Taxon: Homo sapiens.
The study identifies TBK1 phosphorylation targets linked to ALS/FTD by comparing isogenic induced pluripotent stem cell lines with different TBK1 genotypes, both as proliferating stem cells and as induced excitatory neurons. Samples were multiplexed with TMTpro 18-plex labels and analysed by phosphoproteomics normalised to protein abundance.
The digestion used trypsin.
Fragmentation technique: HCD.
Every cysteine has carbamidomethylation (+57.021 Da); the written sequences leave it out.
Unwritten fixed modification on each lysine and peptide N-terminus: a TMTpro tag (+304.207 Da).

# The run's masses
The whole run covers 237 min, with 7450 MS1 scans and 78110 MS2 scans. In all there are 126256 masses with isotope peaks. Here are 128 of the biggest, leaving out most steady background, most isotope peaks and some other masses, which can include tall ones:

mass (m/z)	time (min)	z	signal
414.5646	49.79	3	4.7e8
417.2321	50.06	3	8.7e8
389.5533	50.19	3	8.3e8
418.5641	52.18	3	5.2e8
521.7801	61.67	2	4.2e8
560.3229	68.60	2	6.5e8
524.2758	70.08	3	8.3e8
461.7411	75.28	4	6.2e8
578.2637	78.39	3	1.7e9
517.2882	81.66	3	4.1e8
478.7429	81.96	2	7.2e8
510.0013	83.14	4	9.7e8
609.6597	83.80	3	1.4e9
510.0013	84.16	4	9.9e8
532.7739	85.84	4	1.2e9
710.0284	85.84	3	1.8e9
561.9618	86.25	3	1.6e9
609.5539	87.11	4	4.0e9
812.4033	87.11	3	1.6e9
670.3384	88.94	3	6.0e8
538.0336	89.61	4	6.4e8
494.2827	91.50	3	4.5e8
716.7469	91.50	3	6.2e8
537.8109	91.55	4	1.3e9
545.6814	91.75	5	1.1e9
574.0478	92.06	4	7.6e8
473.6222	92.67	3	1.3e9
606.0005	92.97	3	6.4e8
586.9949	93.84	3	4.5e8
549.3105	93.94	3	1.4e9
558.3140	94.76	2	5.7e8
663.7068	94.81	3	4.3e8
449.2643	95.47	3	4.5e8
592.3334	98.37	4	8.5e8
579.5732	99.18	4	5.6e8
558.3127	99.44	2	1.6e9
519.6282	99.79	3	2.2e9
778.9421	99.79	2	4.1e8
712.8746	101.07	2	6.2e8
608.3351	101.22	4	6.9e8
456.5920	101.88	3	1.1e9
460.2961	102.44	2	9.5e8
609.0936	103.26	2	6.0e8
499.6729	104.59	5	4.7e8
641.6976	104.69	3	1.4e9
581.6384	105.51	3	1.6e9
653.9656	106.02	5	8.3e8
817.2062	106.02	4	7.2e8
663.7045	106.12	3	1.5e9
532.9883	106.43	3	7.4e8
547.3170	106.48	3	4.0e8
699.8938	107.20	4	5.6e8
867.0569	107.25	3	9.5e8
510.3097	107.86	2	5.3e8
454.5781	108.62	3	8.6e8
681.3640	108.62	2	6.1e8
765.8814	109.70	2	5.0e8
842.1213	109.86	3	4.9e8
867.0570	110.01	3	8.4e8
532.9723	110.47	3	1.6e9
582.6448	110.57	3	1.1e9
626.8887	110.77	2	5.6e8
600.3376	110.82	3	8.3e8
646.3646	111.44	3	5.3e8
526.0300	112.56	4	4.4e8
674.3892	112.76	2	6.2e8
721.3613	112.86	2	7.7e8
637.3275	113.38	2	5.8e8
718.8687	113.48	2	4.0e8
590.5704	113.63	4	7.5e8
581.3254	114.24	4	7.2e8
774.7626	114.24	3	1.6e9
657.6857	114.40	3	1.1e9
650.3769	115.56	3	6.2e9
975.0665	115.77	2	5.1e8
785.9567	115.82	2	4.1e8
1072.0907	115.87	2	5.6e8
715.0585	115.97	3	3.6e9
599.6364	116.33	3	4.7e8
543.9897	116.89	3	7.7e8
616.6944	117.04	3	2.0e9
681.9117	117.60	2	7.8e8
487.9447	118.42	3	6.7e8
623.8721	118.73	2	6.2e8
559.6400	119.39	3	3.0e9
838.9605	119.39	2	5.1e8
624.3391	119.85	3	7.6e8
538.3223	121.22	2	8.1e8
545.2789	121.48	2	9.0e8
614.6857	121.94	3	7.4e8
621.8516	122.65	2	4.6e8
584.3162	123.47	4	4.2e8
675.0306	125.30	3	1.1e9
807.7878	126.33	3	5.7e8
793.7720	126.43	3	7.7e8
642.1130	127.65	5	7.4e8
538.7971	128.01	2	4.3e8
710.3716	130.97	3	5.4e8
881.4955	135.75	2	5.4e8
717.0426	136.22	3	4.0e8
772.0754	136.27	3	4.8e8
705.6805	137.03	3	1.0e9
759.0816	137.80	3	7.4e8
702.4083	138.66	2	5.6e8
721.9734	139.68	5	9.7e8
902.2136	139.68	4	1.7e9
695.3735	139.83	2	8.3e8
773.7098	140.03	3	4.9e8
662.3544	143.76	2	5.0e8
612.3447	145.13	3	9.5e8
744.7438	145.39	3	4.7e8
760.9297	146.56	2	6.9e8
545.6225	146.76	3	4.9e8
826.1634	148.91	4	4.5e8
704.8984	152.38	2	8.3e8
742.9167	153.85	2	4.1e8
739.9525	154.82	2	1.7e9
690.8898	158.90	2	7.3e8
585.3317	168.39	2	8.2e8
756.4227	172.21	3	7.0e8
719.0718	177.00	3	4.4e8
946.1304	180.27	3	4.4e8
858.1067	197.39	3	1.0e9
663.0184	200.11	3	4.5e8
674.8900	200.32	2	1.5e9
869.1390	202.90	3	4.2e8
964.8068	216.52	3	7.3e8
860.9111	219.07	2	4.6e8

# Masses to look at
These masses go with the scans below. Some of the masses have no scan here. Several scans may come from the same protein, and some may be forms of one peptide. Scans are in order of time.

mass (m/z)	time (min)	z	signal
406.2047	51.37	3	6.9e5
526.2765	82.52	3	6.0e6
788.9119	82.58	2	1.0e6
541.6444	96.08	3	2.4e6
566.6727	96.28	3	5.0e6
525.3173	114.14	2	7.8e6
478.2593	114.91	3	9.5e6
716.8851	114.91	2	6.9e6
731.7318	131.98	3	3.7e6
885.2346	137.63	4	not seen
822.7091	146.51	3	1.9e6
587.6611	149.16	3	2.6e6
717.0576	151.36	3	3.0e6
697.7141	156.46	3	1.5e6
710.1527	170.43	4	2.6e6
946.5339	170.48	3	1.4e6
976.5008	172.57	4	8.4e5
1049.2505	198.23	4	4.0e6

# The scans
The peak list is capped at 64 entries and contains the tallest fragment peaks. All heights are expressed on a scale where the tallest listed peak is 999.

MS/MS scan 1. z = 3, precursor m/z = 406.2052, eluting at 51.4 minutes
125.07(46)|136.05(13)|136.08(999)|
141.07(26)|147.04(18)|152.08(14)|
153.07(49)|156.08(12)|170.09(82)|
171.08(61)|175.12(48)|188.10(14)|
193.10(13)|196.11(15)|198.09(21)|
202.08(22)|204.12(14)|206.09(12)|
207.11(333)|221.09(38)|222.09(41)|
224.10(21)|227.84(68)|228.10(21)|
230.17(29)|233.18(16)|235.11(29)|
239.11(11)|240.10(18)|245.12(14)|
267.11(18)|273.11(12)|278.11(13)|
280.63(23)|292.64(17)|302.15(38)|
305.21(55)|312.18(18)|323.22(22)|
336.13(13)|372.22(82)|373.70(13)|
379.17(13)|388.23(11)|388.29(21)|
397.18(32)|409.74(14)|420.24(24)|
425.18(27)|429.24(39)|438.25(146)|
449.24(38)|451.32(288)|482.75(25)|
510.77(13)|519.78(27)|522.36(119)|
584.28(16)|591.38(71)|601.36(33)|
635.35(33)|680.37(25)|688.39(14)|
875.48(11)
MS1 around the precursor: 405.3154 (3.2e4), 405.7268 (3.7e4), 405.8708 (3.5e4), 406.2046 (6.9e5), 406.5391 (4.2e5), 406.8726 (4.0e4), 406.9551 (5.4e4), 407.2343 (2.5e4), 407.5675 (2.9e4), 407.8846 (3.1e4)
Fragment matches: none made
Plausible peptides: none found

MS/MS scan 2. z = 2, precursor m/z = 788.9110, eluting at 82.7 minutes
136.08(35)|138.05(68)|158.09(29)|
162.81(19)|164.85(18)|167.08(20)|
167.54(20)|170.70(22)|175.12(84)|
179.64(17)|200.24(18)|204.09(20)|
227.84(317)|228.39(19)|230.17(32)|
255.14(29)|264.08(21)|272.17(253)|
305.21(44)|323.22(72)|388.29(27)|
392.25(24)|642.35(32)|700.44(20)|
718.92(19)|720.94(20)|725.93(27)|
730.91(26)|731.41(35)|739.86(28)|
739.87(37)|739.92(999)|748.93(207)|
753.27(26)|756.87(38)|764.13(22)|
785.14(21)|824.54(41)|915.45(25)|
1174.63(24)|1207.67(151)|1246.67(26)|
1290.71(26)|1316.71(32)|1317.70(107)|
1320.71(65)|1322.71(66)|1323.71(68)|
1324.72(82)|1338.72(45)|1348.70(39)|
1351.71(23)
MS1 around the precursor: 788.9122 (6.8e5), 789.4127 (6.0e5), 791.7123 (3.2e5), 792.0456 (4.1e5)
Fragment matches: 175.12 [y1+ +R] | 272.17 [y2+ +P] | 753.27 [y6+] | 392.25 [b1+ +S] | 824.54 [b2+ +K] | 158.09 [y1-NH3+] | 255.14 [y2-NH3+] | 1207.67 [b6-H3PO4+] | 739.92 [precursor-H3PO4++] | 305.21 [intact tag]
Plausible peptides:
#1 SKPCGS(ph)PR | 95%
Protein: Unconventional myosin-IXb (MYO9B, Q13459)

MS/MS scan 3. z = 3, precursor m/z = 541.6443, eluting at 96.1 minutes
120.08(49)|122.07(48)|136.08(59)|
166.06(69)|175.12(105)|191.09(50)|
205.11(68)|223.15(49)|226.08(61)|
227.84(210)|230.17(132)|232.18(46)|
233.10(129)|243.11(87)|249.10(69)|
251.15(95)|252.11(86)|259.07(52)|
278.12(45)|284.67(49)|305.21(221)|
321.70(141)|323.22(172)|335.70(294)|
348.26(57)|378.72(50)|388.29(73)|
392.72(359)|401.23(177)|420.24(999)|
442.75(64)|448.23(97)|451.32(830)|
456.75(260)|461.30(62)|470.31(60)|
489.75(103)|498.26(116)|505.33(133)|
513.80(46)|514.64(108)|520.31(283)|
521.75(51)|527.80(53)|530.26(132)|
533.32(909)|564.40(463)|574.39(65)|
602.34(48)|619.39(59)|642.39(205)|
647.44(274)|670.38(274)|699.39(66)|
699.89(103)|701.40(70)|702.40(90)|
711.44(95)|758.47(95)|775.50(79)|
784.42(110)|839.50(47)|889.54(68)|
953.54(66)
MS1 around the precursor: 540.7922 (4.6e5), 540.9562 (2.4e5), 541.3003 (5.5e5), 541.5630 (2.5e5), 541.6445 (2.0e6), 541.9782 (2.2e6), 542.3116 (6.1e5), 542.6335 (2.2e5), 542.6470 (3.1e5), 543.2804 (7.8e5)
Fragment matches: 451.32 [y1+ +K] | 564.40 [y2+ +I] | 711.44 [y3+ +M(ox)] | 839.50 [y4+ +Q] | 953.54 [y5+ +N] | 602.34 [y7++ +LH] | 420.24 [b1+ +D] | 533.32 [b2+ +L] | 670.38 [b3+ +H] | 335.70 [b3++] | 784.42 [b4+ +N] | 392.72 [b4++] | 456.75 [b5++ +Q] | 530.26 [b6++ +M(ox)] | 647.44 [y3-CH4SO+] | 775.50 [y4-CH4SO+] | 889.54 [y5-CH4SO+] | 448.23 [b5-NH3++] | 521.75 [b6-NH3++] | 505.33 [a2+] | 642.39 [a3+] | 520.31 [precursor-CH4SO+++] | 223.15 [LH-CO internal] | 243.11 [NQ internal] | 251.15 [LH internal] | 252.11 [HN internal] | 305.21 [intact tag]
Plausible peptides:
#1 DLHNQM(ox)IK | 99%
Protein: Unconventional myosin-IXb (MYO9B, Q13459)

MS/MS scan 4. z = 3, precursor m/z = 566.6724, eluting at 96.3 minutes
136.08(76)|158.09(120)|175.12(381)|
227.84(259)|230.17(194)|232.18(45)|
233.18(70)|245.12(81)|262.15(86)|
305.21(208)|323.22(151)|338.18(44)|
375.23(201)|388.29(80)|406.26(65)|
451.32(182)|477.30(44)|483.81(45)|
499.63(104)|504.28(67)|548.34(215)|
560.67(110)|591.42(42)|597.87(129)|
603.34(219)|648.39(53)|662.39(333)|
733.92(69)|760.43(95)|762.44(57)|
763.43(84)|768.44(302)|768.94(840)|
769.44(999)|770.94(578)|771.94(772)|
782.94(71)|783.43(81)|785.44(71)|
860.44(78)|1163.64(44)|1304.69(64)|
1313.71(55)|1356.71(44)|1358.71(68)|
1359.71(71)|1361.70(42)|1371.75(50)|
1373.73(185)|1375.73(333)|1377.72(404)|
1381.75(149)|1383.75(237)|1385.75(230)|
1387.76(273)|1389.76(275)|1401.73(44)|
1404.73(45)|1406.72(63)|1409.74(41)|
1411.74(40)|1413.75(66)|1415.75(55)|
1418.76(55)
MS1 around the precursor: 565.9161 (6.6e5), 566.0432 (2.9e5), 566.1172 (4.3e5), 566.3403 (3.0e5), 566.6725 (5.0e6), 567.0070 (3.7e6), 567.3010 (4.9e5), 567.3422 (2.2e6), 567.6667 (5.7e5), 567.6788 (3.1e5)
Fragment matches: 175.12 [y1+ +R] | 262.15 [y2+ +S] | 375.23 [y3+ +I] | 504.28 [y4+ +E] | 603.34 [y5+ +V] | 860.44 [y7+ +QE] | 406.26 [b1+ +T] | 483.81 [b3++ +KQ] | 548.34 [b4++ +E] | 597.87 [b5++ +V] | 662.39 [b6++ +E] | 762.44 [b8++ +IS] | 158.09 [y1-NH3+] | 245.12 [y2-NH3+] | 560.67 [precursor-H2O+++] | 305.21 [intact tag]
Plausible peptides:
#1 TKQEVEISR | 99%
Protein: Ubiquitin carboxyl-terminal hydrolase 10 (USP10, Q14694)

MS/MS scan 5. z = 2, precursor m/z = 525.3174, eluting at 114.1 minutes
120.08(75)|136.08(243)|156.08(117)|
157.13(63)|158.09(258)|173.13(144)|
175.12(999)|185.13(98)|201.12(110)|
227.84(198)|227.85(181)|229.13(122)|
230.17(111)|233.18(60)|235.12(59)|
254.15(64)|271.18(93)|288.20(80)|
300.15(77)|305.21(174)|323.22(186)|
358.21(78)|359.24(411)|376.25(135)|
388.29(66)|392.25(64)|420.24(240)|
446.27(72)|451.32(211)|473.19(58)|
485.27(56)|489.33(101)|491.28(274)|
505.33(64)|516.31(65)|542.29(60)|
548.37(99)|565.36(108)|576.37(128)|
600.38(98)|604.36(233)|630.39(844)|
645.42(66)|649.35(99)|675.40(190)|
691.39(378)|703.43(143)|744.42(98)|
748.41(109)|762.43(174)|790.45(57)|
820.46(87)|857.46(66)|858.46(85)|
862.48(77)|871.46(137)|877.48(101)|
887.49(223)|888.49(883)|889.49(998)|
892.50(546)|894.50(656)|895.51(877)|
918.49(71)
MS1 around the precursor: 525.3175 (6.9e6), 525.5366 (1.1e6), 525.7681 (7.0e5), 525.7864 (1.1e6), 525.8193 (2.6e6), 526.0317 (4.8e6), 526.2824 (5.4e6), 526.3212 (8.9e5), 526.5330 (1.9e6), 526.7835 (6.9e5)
Fragment matches: 175.12 [y1+ +R] | 288.20 [y2+ +L] | 446.27 [y4+ +AS] | 630.39 [y6+ +AI] | 420.24 [b1+ +D] | 491.28 [b2+ +A] | 604.36 [b3+ +I] | 675.40 [b4+ +A] | 762.43 [b5+ +S] | 158.09 [y1-NH3+] | 271.18 [y2-NH3+] | 358.21 [y3-NH3+] | 744.42 [b5-H2O+] | 392.25 [a1+] | 576.37 [a3+] | 516.31 [precursor-H2O++] | 305.21 [intact tag]
Plausible peptides:
#1 DAIASLR | 99%
Protein: Unconventional myosin-IXb (MYO9B, Q13459)

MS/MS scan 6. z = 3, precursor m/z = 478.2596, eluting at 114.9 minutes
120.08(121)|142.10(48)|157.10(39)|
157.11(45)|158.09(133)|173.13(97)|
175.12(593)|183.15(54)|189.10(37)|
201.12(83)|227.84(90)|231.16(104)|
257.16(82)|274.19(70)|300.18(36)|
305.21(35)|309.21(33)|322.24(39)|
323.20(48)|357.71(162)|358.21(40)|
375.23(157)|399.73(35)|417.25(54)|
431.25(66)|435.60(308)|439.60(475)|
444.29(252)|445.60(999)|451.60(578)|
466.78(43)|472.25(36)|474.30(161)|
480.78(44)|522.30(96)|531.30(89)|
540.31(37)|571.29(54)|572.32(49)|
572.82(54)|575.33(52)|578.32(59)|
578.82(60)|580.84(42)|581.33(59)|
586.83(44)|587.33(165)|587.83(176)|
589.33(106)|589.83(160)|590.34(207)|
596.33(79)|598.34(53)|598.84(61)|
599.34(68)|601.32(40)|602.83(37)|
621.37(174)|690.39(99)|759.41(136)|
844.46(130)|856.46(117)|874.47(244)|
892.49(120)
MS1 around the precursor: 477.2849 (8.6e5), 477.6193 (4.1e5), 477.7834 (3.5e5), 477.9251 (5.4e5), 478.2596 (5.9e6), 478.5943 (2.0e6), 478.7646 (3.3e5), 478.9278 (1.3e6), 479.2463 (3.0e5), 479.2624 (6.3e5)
Fragment matches: 175.12 [y1+ +R] | 274.19 [y2+ +V] | 375.23 [y3+ +T] | 474.30 [y4+ +V] | 621.37 [y5+ +F] | 231.16 [b1++ +R] | 323.20 [b3++ +PS] | 157.11 [y1-H2O+] | 158.09 [y1-NH3+] | 257.16 [y2-NH3+] | 358.21 [y3-NH3+] | 690.39 [y6-H3PO4+] | 874.47 [y8-H3PO4+] | 357.71 [b4-H3PO4++] | 431.25 [b5-H3PO4++] | 480.78 [b6-H3PO4++] | 531.30 [b7-H3PO4++] | 571.29 [b7-H2O++] | 580.84 [b8-H3PO4++] | 445.60 [precursor-H3PO4+++] | 472.25 [precursor-H2O+++] | 173.13 [VT-CO internal] | 201.12 [VT internal] | 120.08 [imm(F)] | 305.21 [intact tag]
Plausible peptides:
#1 RPSS(ph)FVTVR | 95%
Protein: Unconventional myosin-IXb (MYO9B, Q13459)

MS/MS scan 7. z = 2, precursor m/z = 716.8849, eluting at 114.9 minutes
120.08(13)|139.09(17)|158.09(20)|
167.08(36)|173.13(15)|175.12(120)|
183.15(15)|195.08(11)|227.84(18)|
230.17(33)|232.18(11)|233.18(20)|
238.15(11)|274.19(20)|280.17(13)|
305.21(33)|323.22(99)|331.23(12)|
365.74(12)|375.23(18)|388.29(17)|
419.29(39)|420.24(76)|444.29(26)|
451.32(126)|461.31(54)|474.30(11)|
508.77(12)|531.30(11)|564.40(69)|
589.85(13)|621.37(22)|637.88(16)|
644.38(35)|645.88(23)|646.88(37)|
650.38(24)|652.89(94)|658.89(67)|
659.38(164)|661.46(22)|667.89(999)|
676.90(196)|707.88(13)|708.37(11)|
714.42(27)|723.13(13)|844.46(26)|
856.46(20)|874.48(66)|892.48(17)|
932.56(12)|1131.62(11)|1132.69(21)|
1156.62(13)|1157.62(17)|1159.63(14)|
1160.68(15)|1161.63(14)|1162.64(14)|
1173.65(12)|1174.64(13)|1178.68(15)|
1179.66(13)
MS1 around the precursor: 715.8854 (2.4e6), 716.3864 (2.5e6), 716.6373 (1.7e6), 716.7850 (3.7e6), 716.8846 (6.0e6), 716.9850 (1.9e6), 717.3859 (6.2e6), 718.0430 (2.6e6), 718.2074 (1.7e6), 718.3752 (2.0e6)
Same neutral mass as scan 6, in a different charge state and at about the same time. The peaks in common include that scan's y1+, y2+, y3+, y4+ and y5+.
Fragment matches: 175.12 [y1+ +R] | 274.19 [y2+ +V] | 375.23 [y3+ +T] | 474.30 [y4+ +V] | 621.37 [y5+ +F] | 461.31 [b1+ +R] | 158.09 [y1-NH3+] | 874.48 [y8-H3PO4+] | 714.42 [b4-H3PO4+] | 531.30 [b7-H3PO4++] | 667.89 [precursor-H3PO4++] | 707.88 [precursor-H2O++] | 708.37 [precursor-NH3++] | 120.08 [imm(F)] | 305.21 [intact tag]
Plausible peptides:
#1 RPSS(ph)FVTVR | 50%
#2 RPS(ph)SFVTVR | 45%
The doubt is over which residue is modified.
Protein: Unconventional myosin-IXb (MYO9B, Q13459)

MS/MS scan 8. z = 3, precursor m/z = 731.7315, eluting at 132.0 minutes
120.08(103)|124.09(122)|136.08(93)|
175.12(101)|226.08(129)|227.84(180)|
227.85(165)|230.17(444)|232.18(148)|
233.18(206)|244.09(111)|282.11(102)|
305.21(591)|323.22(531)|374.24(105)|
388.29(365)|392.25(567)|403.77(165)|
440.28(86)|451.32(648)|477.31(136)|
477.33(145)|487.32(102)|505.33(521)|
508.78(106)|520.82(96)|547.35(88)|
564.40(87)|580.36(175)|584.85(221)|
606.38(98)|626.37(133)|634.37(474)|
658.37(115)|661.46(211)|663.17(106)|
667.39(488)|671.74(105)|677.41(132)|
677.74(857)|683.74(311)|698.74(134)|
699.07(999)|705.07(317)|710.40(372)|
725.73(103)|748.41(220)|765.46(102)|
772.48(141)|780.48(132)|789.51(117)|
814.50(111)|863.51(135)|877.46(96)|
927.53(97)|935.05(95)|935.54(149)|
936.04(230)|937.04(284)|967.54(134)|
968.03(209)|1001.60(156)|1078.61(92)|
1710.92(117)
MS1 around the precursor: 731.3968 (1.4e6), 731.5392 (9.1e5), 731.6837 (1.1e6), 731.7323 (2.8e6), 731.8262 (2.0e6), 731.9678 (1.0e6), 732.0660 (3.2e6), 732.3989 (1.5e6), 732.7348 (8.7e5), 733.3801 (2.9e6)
Fragment matches: 451.32 [y1+ +K] | 580.36 [y2+ +E] | 667.39 [y3+ +S] | 780.48 [y4+ +I] | 863.51 [y5-CH4SO+] | 1078.61 [y7-CH4SO+] | 403.77 [b2-H3PO4++] | 477.31 [b3-H3PO4++] | 520.82 [b4-H3PO4++] | 584.85 [b5-H3PO4++] | 658.37 [b6-H3PO4++] | 699.07 [precursor-H3PO4+++] | 710.40 [precursor-CH4SO+++] | 725.73 [precursor-H2O+++] | 120.08 [imm(F)] | 305.21 [intact tag]
Plausible peptides:
#1 KS(ph)FSQM(ox)ISEK | 98%
Protein: Unconventional myosin-IXb (MYO9B, Q13459)

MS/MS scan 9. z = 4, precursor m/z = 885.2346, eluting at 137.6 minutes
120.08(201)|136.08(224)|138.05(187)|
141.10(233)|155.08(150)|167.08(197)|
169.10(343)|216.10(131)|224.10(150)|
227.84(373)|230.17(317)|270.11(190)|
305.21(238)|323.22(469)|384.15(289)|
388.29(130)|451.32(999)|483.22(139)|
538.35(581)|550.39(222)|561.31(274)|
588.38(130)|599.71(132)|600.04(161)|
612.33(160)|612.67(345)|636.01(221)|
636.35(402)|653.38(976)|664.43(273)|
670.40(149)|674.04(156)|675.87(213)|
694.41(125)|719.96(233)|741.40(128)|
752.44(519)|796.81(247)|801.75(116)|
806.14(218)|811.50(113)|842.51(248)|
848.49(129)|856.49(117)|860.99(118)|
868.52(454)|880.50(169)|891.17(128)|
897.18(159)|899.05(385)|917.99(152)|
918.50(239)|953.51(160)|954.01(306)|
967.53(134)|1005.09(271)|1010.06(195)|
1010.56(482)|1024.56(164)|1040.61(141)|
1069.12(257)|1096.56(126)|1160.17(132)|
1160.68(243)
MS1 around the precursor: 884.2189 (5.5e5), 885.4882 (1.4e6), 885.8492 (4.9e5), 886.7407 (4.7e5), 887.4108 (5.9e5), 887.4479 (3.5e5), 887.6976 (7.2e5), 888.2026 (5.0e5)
Fragment matches: 451.32 [y1+ +K] | 538.35 [y2+ +S] | 653.38 [y3+ +D] | 752.44 [y4+ +V] | 880.50 [y5+ +Q] | 967.53 [y6+ +S] | 1024.56 [y7+ +G] | 561.31 [y8++ +P] | 719.96 [b5++] | 842.51 [b8++ +ASS] | 899.05 [b9++ +L] | 599.71 [b9+++] | 1005.09 [b11++ +PD] | 670.40 [b11+++] | 1040.61 [b12++ +A] | 1069.12 [b13++ +G] | 636.35 [y3-NH3+] | 1160.17 [b15-H3PO4++] | 270.11 [PGD internal] | 305.21 [intact tag] | 600.04 [b9+++ iso1] | 1160.68 [b15-H3PO4++ iso1]
Plausible peptides:
#1 KKPGDASSLPDAGLS(ph)PGSQVDSK | 99%
Protein: Unconventional myosin-IXb (MYO9B, Q13459)

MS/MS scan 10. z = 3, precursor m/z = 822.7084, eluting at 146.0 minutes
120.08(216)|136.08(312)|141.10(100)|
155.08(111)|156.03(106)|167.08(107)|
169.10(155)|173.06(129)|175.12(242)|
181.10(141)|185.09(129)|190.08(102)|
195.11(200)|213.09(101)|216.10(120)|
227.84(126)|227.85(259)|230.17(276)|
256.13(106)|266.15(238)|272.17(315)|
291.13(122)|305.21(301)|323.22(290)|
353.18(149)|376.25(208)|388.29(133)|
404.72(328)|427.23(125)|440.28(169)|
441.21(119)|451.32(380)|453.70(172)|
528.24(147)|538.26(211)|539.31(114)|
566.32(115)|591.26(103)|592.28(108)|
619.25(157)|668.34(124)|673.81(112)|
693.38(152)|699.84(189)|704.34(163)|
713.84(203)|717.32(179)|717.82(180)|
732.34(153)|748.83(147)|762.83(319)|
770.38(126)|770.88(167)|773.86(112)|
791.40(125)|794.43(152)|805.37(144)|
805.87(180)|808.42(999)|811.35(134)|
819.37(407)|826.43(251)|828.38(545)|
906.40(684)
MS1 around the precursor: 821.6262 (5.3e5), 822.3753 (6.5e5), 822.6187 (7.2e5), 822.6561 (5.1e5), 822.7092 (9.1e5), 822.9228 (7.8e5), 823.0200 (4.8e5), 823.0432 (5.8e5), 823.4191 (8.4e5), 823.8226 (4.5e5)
Fragment matches: 190.08 [y2+ +NG] | 291.13 [y3+ +T] | 828.38 [y9+] | 906.40 [b4+] | 453.70 [b4++] | 762.83 [b9++] | 819.37 [b10++ +L] | 173.06 [y2-NH3+] | 811.35 [y9-NH3+] | 808.42 [b4-H3PO4+] | 404.72 [b4-H3PO4++] | 592.28 [b7-H2O++] | 673.81 [b8-H2O++] | 713.84 [b9-H3PO4++] | 770.38 [b10-H3PO4++] | 216.10 [ASG internal] | 256.13 [PAS internal] | 266.15 [PPA internal] | 353.18 [PPAS internal] | 441.21 [PASGQ internal] | 538.26 [PPASGQ internal] | 619.25 [PPTYC internal] | 732.34 [PPTYCL internal] | 136.08 [imm(Y)] | 305.21 [intact tag] | 770.88 [b10-H3PO4++ iso1]
Plausible peptides:
#1 RYS(ph)DPPTYCLPPASGQTNG isolated at M+1 | 75%
Protein: Unconventional myosin-IXb (MYO9B, Q13459), if the peptide is right

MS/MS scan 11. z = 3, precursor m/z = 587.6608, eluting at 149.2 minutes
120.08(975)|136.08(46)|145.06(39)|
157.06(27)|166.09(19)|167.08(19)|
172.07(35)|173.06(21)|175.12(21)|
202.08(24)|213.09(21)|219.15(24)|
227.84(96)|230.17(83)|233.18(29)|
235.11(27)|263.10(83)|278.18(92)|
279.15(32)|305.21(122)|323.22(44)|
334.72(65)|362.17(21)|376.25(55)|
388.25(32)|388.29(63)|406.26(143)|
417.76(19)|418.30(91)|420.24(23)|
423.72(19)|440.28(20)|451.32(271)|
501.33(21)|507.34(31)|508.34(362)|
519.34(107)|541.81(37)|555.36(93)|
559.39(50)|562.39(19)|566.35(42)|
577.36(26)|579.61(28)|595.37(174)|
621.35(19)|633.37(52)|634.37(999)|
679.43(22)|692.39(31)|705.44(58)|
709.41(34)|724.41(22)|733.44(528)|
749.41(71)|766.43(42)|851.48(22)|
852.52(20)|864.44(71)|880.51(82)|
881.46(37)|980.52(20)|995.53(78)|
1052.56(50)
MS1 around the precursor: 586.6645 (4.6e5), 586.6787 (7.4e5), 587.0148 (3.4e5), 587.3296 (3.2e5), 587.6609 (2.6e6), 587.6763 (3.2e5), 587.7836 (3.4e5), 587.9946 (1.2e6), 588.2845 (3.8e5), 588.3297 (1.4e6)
Fragment matches: 451.32 [y1+ +K] | 508.34 [y2+ +G] | 595.37 [y3+ +S] | 709.41 [y4+ +N] | 766.43 [y5+ +G] | 881.46 [y6+ +D] | 406.26 [b1+ +T] | 519.34 [b2+ +I] | 634.37 [b3+ +D] | 733.44 [b4+ +V] | 880.51 [b5+ +F] | 995.53 [b6+ +D] | 1052.56 [b7+ +G] | 577.36 [y3-H2O+] | 692.39 [y4-NH3+] | 749.41 [y5-NH3+] | 864.44 [y6-NH3+] | 501.33 [b2-H2O+] | 705.44 [a4+] | 852.52 [a5+] | 145.06 [SG internal] | 172.07 [GN internal] | 173.06 [DG internal] | 202.08 [NS internal] | 235.11 [FD-CO internal] | 263.10 [FD internal] | 362.17 [DVF internal] | 120.08 [imm(F)] | 305.21 [intact tag]
Plausible peptides:
#1 TIDVFDGNSGK | 99%
Protein: DNA damage-binding protein 2 (DDB2, Q92466)

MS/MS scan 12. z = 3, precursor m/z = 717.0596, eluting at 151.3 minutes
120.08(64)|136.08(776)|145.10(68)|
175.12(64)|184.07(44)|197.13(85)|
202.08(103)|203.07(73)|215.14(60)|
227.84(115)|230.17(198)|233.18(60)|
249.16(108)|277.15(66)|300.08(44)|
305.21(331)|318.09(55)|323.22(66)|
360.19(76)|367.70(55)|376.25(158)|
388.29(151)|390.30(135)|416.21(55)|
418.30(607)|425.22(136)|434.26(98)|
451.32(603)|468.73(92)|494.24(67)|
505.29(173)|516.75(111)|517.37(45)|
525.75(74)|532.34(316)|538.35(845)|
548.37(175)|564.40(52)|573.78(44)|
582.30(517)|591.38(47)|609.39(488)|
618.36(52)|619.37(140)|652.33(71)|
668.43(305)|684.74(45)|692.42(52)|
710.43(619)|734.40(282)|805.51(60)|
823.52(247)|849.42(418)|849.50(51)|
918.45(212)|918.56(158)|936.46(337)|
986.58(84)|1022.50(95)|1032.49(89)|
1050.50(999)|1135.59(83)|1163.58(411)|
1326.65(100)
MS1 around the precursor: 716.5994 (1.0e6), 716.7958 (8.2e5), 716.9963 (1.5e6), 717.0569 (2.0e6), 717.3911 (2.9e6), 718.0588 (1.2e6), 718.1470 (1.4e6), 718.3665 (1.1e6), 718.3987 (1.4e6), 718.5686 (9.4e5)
Fragment matches: 451.32 [y1+ +K] | 538.35 [y2+ +S] | 609.39 [y3+ +A] | 710.43 [y4+ +T] | 823.52 [y5+ +L] | 986.58 [y6+ +Y] | 418.30 [b1+ +I] | 532.34 [b2+ +N] | 619.37 [b3+ +S] | 734.40 [b4+ +D] | 849.42 [b5+ +D] | 936.46 [b6+ +S] | 1050.50 [b7+ +N] | 1163.58 [b8+ +L] | 1326.65 [b9+ +Y] | 692.42 [y4-H2O+] | 805.51 [y5-H2O+] | 918.45 [b6-H2O+] | 1032.49 [b7-H2O+] | 390.30 [a1+] | 591.38 [a3+] | 1022.50 [a7+] | 1135.59 [a8+] | 184.07 [NS-H2O internal] | 197.13 [LT-H2O internal] | 202.08 [NS internal] | 203.07 [SD internal] | 215.14 [LT internal] | 249.16 [LY-CO internal] | 277.15 [LY internal] | 300.08 [SDD-H2O internal] | 318.09 [SDD internal] | 136.08 [imm(Y)] | 305.21 [intact tag]
Plausible peptides:
#1 INSDDSNLYLTASK | 99%
Protein: Ras-related protein Rab-34 (RAB34, Q9BZG1)

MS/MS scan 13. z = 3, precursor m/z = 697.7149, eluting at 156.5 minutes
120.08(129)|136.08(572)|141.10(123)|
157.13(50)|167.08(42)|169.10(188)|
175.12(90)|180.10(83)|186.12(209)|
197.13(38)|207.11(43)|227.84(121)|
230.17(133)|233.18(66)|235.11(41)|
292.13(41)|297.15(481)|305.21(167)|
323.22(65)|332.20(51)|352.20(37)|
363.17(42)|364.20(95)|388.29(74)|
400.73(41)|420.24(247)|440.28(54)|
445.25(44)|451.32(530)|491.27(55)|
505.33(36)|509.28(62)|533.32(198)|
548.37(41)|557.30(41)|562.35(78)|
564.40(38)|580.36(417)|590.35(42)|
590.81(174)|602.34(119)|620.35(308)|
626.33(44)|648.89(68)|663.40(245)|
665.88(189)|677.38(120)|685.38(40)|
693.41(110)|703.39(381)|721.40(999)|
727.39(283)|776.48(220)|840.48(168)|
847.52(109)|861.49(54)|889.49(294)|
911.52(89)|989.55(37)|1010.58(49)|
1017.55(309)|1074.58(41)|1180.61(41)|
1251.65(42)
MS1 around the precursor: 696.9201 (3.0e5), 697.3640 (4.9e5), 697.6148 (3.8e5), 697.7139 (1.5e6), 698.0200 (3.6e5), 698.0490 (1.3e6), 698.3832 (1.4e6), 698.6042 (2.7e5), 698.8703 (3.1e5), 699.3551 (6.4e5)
Fragment matches: 451.32 [y1+ +K] | 580.36 [y2+ +E] | 727.39 [y3+ +M(ox)] | 364.20 [y3++] | 840.48 [y4+ +L] | 911.52 [y5+ +A] | 1074.58 [y6+ +Y] | 420.24 [b1+ +D] | 533.32 [b2+ +L] | 620.35 [b3+ +S] | 721.40 [b4+ +T] | 889.49 [b6+ +PA] | 1017.55 [b7+ +Q] | 1180.61 [b8+ +Y] | 1251.65 [b9+ +A] | 562.35 [y2-H2O+] | 663.40 [y3-CH4SO+] | 332.20 [y3-CH4SO++] | 776.48 [y4-CH4SO+] | 847.52 [y5-CH4SO+] | 1010.58 [y6-CH4SO+] | 602.34 [b3-H2O+] | 703.39 [b4-H2O+] | 505.33 [a2+] | 693.41 [a4+] | 861.49 [a6+] | 989.55 [a7+] | 141.10 [PA-CO internal] | 169.10 [PA internal] | 207.11 [YA-CO internal] | 235.11 [YA internal] | 292.13 [QY internal] | 297.15 [PAQ internal] | 363.17 [AQY internal] | 136.08 [imm(Y)] | 305.21 [intact tag]
Plausible peptides:
#1 DLSTPAQYALM(ox)EK | 99%
Protein: Ras-related protein Rab-34 (RAB34, Q9BZG1)

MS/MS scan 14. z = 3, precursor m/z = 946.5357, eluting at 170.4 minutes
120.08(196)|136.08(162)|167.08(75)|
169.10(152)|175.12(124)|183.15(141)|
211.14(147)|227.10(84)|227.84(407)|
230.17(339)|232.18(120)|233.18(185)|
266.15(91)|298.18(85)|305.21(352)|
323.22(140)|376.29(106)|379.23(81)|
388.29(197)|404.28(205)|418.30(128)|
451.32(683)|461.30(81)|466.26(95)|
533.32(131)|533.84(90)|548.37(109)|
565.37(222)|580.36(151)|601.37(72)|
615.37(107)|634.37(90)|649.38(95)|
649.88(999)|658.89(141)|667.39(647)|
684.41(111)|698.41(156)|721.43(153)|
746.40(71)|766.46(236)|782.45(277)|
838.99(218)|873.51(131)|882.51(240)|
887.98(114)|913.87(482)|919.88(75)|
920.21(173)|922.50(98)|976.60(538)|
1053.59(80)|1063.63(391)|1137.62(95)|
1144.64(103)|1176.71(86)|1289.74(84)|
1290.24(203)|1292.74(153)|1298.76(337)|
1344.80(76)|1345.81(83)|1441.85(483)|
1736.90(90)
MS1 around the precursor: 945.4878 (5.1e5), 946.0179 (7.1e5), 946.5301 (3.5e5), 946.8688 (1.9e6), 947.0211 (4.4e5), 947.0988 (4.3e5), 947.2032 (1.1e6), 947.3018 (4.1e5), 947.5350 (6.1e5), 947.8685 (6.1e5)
Fragment matches: 451.32 [y1+ +K] | 580.36 [y2+ +E] | 667.39 [y3+ +S] | 766.46 [y4+ +V] | 976.60 [y6+ +PL] | 1063.63 [y7+ +S] | 1176.71 [y8+ +I] | 1344.80 [y10+ +PA] | 1441.85 [y11+ +P] | 721.43 [y11++] | 404.28 [b1+ +V] | 533.32 [b2+ +E] | 634.37 [b3+ +T] | 533.84 [b4++ +K] | 615.37 [b5++ +Y] | 887.98 [b10++] | 649.38 [y3-H2O+] | 1298.76 [b6-H3PO4+] | 649.88 [b6-H3PO4++] | 698.41 [b7-H3PO4++] | 782.45 [b9-H3PO4++] | 838.99 [b10-H3PO4++] | 882.51 [b11-H3PO4++] | 922.50 [b11-H2O++] | 376.29 [a1+] | 913.87 [precursor-H3PO4+++] | 169.10 [PA internal] | 183.15 [PL-CO internal] | 211.14 [PL internal] | 266.15 [PPA internal] | 298.18 [ISP internal] | 379.23 [PPAI internal] | 466.26 [PPAIS internal] | 136.08 [imm(Y)] | 305.21 [intact tag] | 1345.81 [y10+ iso1]
Plausible peptides:
#1 VETKYS(ph)PPAISPLVSEK | 99%
Protein: Ubiquitin carboxyl-terminal hydrolase 10 (USP10, Q14694)

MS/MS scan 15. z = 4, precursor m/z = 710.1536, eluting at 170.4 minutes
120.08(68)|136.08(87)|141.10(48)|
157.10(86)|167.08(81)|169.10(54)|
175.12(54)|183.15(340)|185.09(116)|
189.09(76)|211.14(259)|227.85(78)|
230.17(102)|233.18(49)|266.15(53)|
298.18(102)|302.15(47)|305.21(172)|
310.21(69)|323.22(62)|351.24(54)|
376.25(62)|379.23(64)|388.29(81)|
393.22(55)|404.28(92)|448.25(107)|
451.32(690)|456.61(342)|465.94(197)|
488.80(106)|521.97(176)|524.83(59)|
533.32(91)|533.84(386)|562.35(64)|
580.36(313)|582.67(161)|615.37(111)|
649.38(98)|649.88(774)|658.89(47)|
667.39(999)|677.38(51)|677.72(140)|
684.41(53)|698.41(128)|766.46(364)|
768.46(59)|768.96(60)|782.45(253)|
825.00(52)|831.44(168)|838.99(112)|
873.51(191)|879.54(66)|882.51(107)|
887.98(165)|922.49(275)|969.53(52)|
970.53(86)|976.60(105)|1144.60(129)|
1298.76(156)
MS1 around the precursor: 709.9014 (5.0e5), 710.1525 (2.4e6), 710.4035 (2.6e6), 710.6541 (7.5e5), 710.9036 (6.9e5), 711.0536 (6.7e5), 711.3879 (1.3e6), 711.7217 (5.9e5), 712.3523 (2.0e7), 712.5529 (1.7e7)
The same neutral mass as scan 14, at another charge and at about the same time. Shared peaks include that scan's b4++, b5++, b10++, y1+, y2+, y3+, y4+ and y6+.
Fragment matches: 451.32 [y1+ +K] | 580.36 [y2+ +E] | 667.39 [y3+ +S] | 766.46 [y4+ +V] | 879.54 [y5+ +L] | 976.60 [y6+ +P] | 488.80 [y6++] | 404.28 [b1+ +V] | 533.32 [b2+ +E] | 533.84 [b4++ +TK] | 615.37 [b5++ +Y] | 831.44 [b9++] | 887.98 [b10++ +I] | 562.35 [y2-H2O+] | 649.38 [y3-H2O+] | 524.83 [b4-H2O++] | 1298.76 [b6-H3PO4+] | 649.88 [b6-H3PO4++] | 698.41 [b7-H3PO4++] | 782.45 [b9-H3PO4++] | 838.99 [b10-H3PO4++] | 882.51 [b11-H3PO4++] | 922.49 [b11-H2O++] | 141.10 [PA-CO internal] | 157.10 [SP-CO internal] | 167.08 [SP-H2O internal] | 169.10 [PA internal] | 183.15 [PL-CO internal] | 185.09 [SP internal] | 211.14 [PL internal] | 266.15 [PPA internal] | 298.18 [ISP internal] | 310.21 [PLV internal] | 379.23 [PPAI internal] | 136.08 [imm(Y)] | 305.21 [intact tag]
Plausible peptides:
#1 VETKYS(ph)PPAISPLVSEK | 98%
Protein: Ubiquitin carboxyl-terminal hydrolase 10 (USP10, Q14694)

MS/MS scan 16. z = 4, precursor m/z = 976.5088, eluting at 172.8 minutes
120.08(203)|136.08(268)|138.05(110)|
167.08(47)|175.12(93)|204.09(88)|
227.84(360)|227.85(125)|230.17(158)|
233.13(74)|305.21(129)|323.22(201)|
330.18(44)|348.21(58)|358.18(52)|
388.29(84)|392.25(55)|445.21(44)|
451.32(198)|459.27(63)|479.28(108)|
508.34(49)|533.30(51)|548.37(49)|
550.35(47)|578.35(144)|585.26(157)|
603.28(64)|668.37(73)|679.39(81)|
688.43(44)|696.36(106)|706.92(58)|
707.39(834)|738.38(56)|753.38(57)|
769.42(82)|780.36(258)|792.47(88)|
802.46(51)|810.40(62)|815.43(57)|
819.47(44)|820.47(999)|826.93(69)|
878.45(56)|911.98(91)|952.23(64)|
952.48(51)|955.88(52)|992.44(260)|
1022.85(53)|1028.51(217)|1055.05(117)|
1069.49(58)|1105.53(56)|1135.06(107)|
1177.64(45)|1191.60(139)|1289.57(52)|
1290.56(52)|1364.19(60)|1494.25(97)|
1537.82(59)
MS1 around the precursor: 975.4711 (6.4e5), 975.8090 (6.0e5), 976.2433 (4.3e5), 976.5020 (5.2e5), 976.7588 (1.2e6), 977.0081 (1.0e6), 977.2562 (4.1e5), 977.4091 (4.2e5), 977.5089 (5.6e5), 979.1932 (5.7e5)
Fragment matches: 175.12 [y1+ +R] | 780.36 [y6+] | 992.44 [y8+ +PD] | 1105.53 [y9+ +L] | 1537.82 [y10+ +K] | 769.42 [y10++] | 826.93 [y11++ +D] | 911.98 [y13++ +AV] | 1055.05 [y16++ +GTQ] | 1135.06 [y17++ +C] | 1191.60 [y18++ +L] | 1028.51 [y25+++] | 392.25 [b1+ +S] | 479.28 [b2+ +S] | 578.35 [b3+ +V] | 707.39 [b4+ +E] | 820.47 [b5+ +L] | 1177.64 [b8+ +PPY] | 802.46 [b5-H2O+] | 550.35 [a3+] | 679.39 [a4+] | 792.47 [a5+] | 358.18 [PPY internal] | 445.21 [PPYS internal] | 603.28 [PPYSGT internal] | 136.08 [imm(Y)] | 305.21 [intact tag]
Plausible peptides:
#1 SSVELPPYSGTVLCGTQAVDKLPDGQEYQR | 99%
Protein: Ubiquitin carboxyl-terminal hydrolase 10 (USP10, Q14694)

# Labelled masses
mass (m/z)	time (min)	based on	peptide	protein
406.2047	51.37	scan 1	unlabelled	-
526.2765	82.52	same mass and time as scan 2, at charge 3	SKPCGS(ph)PR	MYO9B
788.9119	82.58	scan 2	SKPCGS(ph)PR	MYO9B
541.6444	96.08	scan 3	DLHNQM(ox)IK	MYO9B
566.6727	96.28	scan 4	TKQEVEISR	USP10
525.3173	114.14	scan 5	DAIASLR	MYO9B
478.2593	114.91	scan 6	RPSS(ph)FVTVR	MYO9B
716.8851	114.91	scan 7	RPSS(ph)FVTVR (site uncertain)	MYO9B
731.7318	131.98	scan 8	KS(ph)FSQM(ox)ISEK	MYO9B
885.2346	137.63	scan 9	KKPGDASSLPDAGLS(ph)PGSQVDSK	MYO9B
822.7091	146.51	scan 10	RYS(ph)DPPTYCLPPASGQTNG isolated at M+1 (uncertain)	MYO9B, if the peptide is right
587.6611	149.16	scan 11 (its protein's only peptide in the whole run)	TIDVFDGNSGK	DDB2 (rests on one peptide)
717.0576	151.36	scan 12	INSDDSNLYLTASK	RAB34
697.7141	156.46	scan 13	DLSTPAQYALM(ox)EK	RAB34
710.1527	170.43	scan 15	VETKYS(ph)PPAISPLVSEK	USP10
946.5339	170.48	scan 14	VETKYS(ph)PPAISPLVSEK	USP10
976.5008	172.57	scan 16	SSVELPPYSGTVLCGTQAVDKLPDGQEYQR	USP10
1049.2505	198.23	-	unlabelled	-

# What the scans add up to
- Scans 2, 3, 5, 6, 7, 8 and 9: 6 peptides of Unconventional myosin-IXb (MYO9B, Q13459). These scans cover residues 50-56, 741-748, 1042-1051, 1276-1283, 1391-1413 and 2047-2055 of its 2157 residues. Scan 10 may belong here too.
- Scans 4, 14, 15 and 16: 3 peptides of Ubiquitin carboxyl-terminal hydrolase 10 (USP10, Q14694). These scans cover residues 27-56, 360-376 and 663-671 of its 798 residues.
- Scans 12 and 13: 2 peptides of Ras-related protein Rab-34 (RAB34, Q9BZG1). These scans cover residues 169-181 and 239-252 of its 259 residues.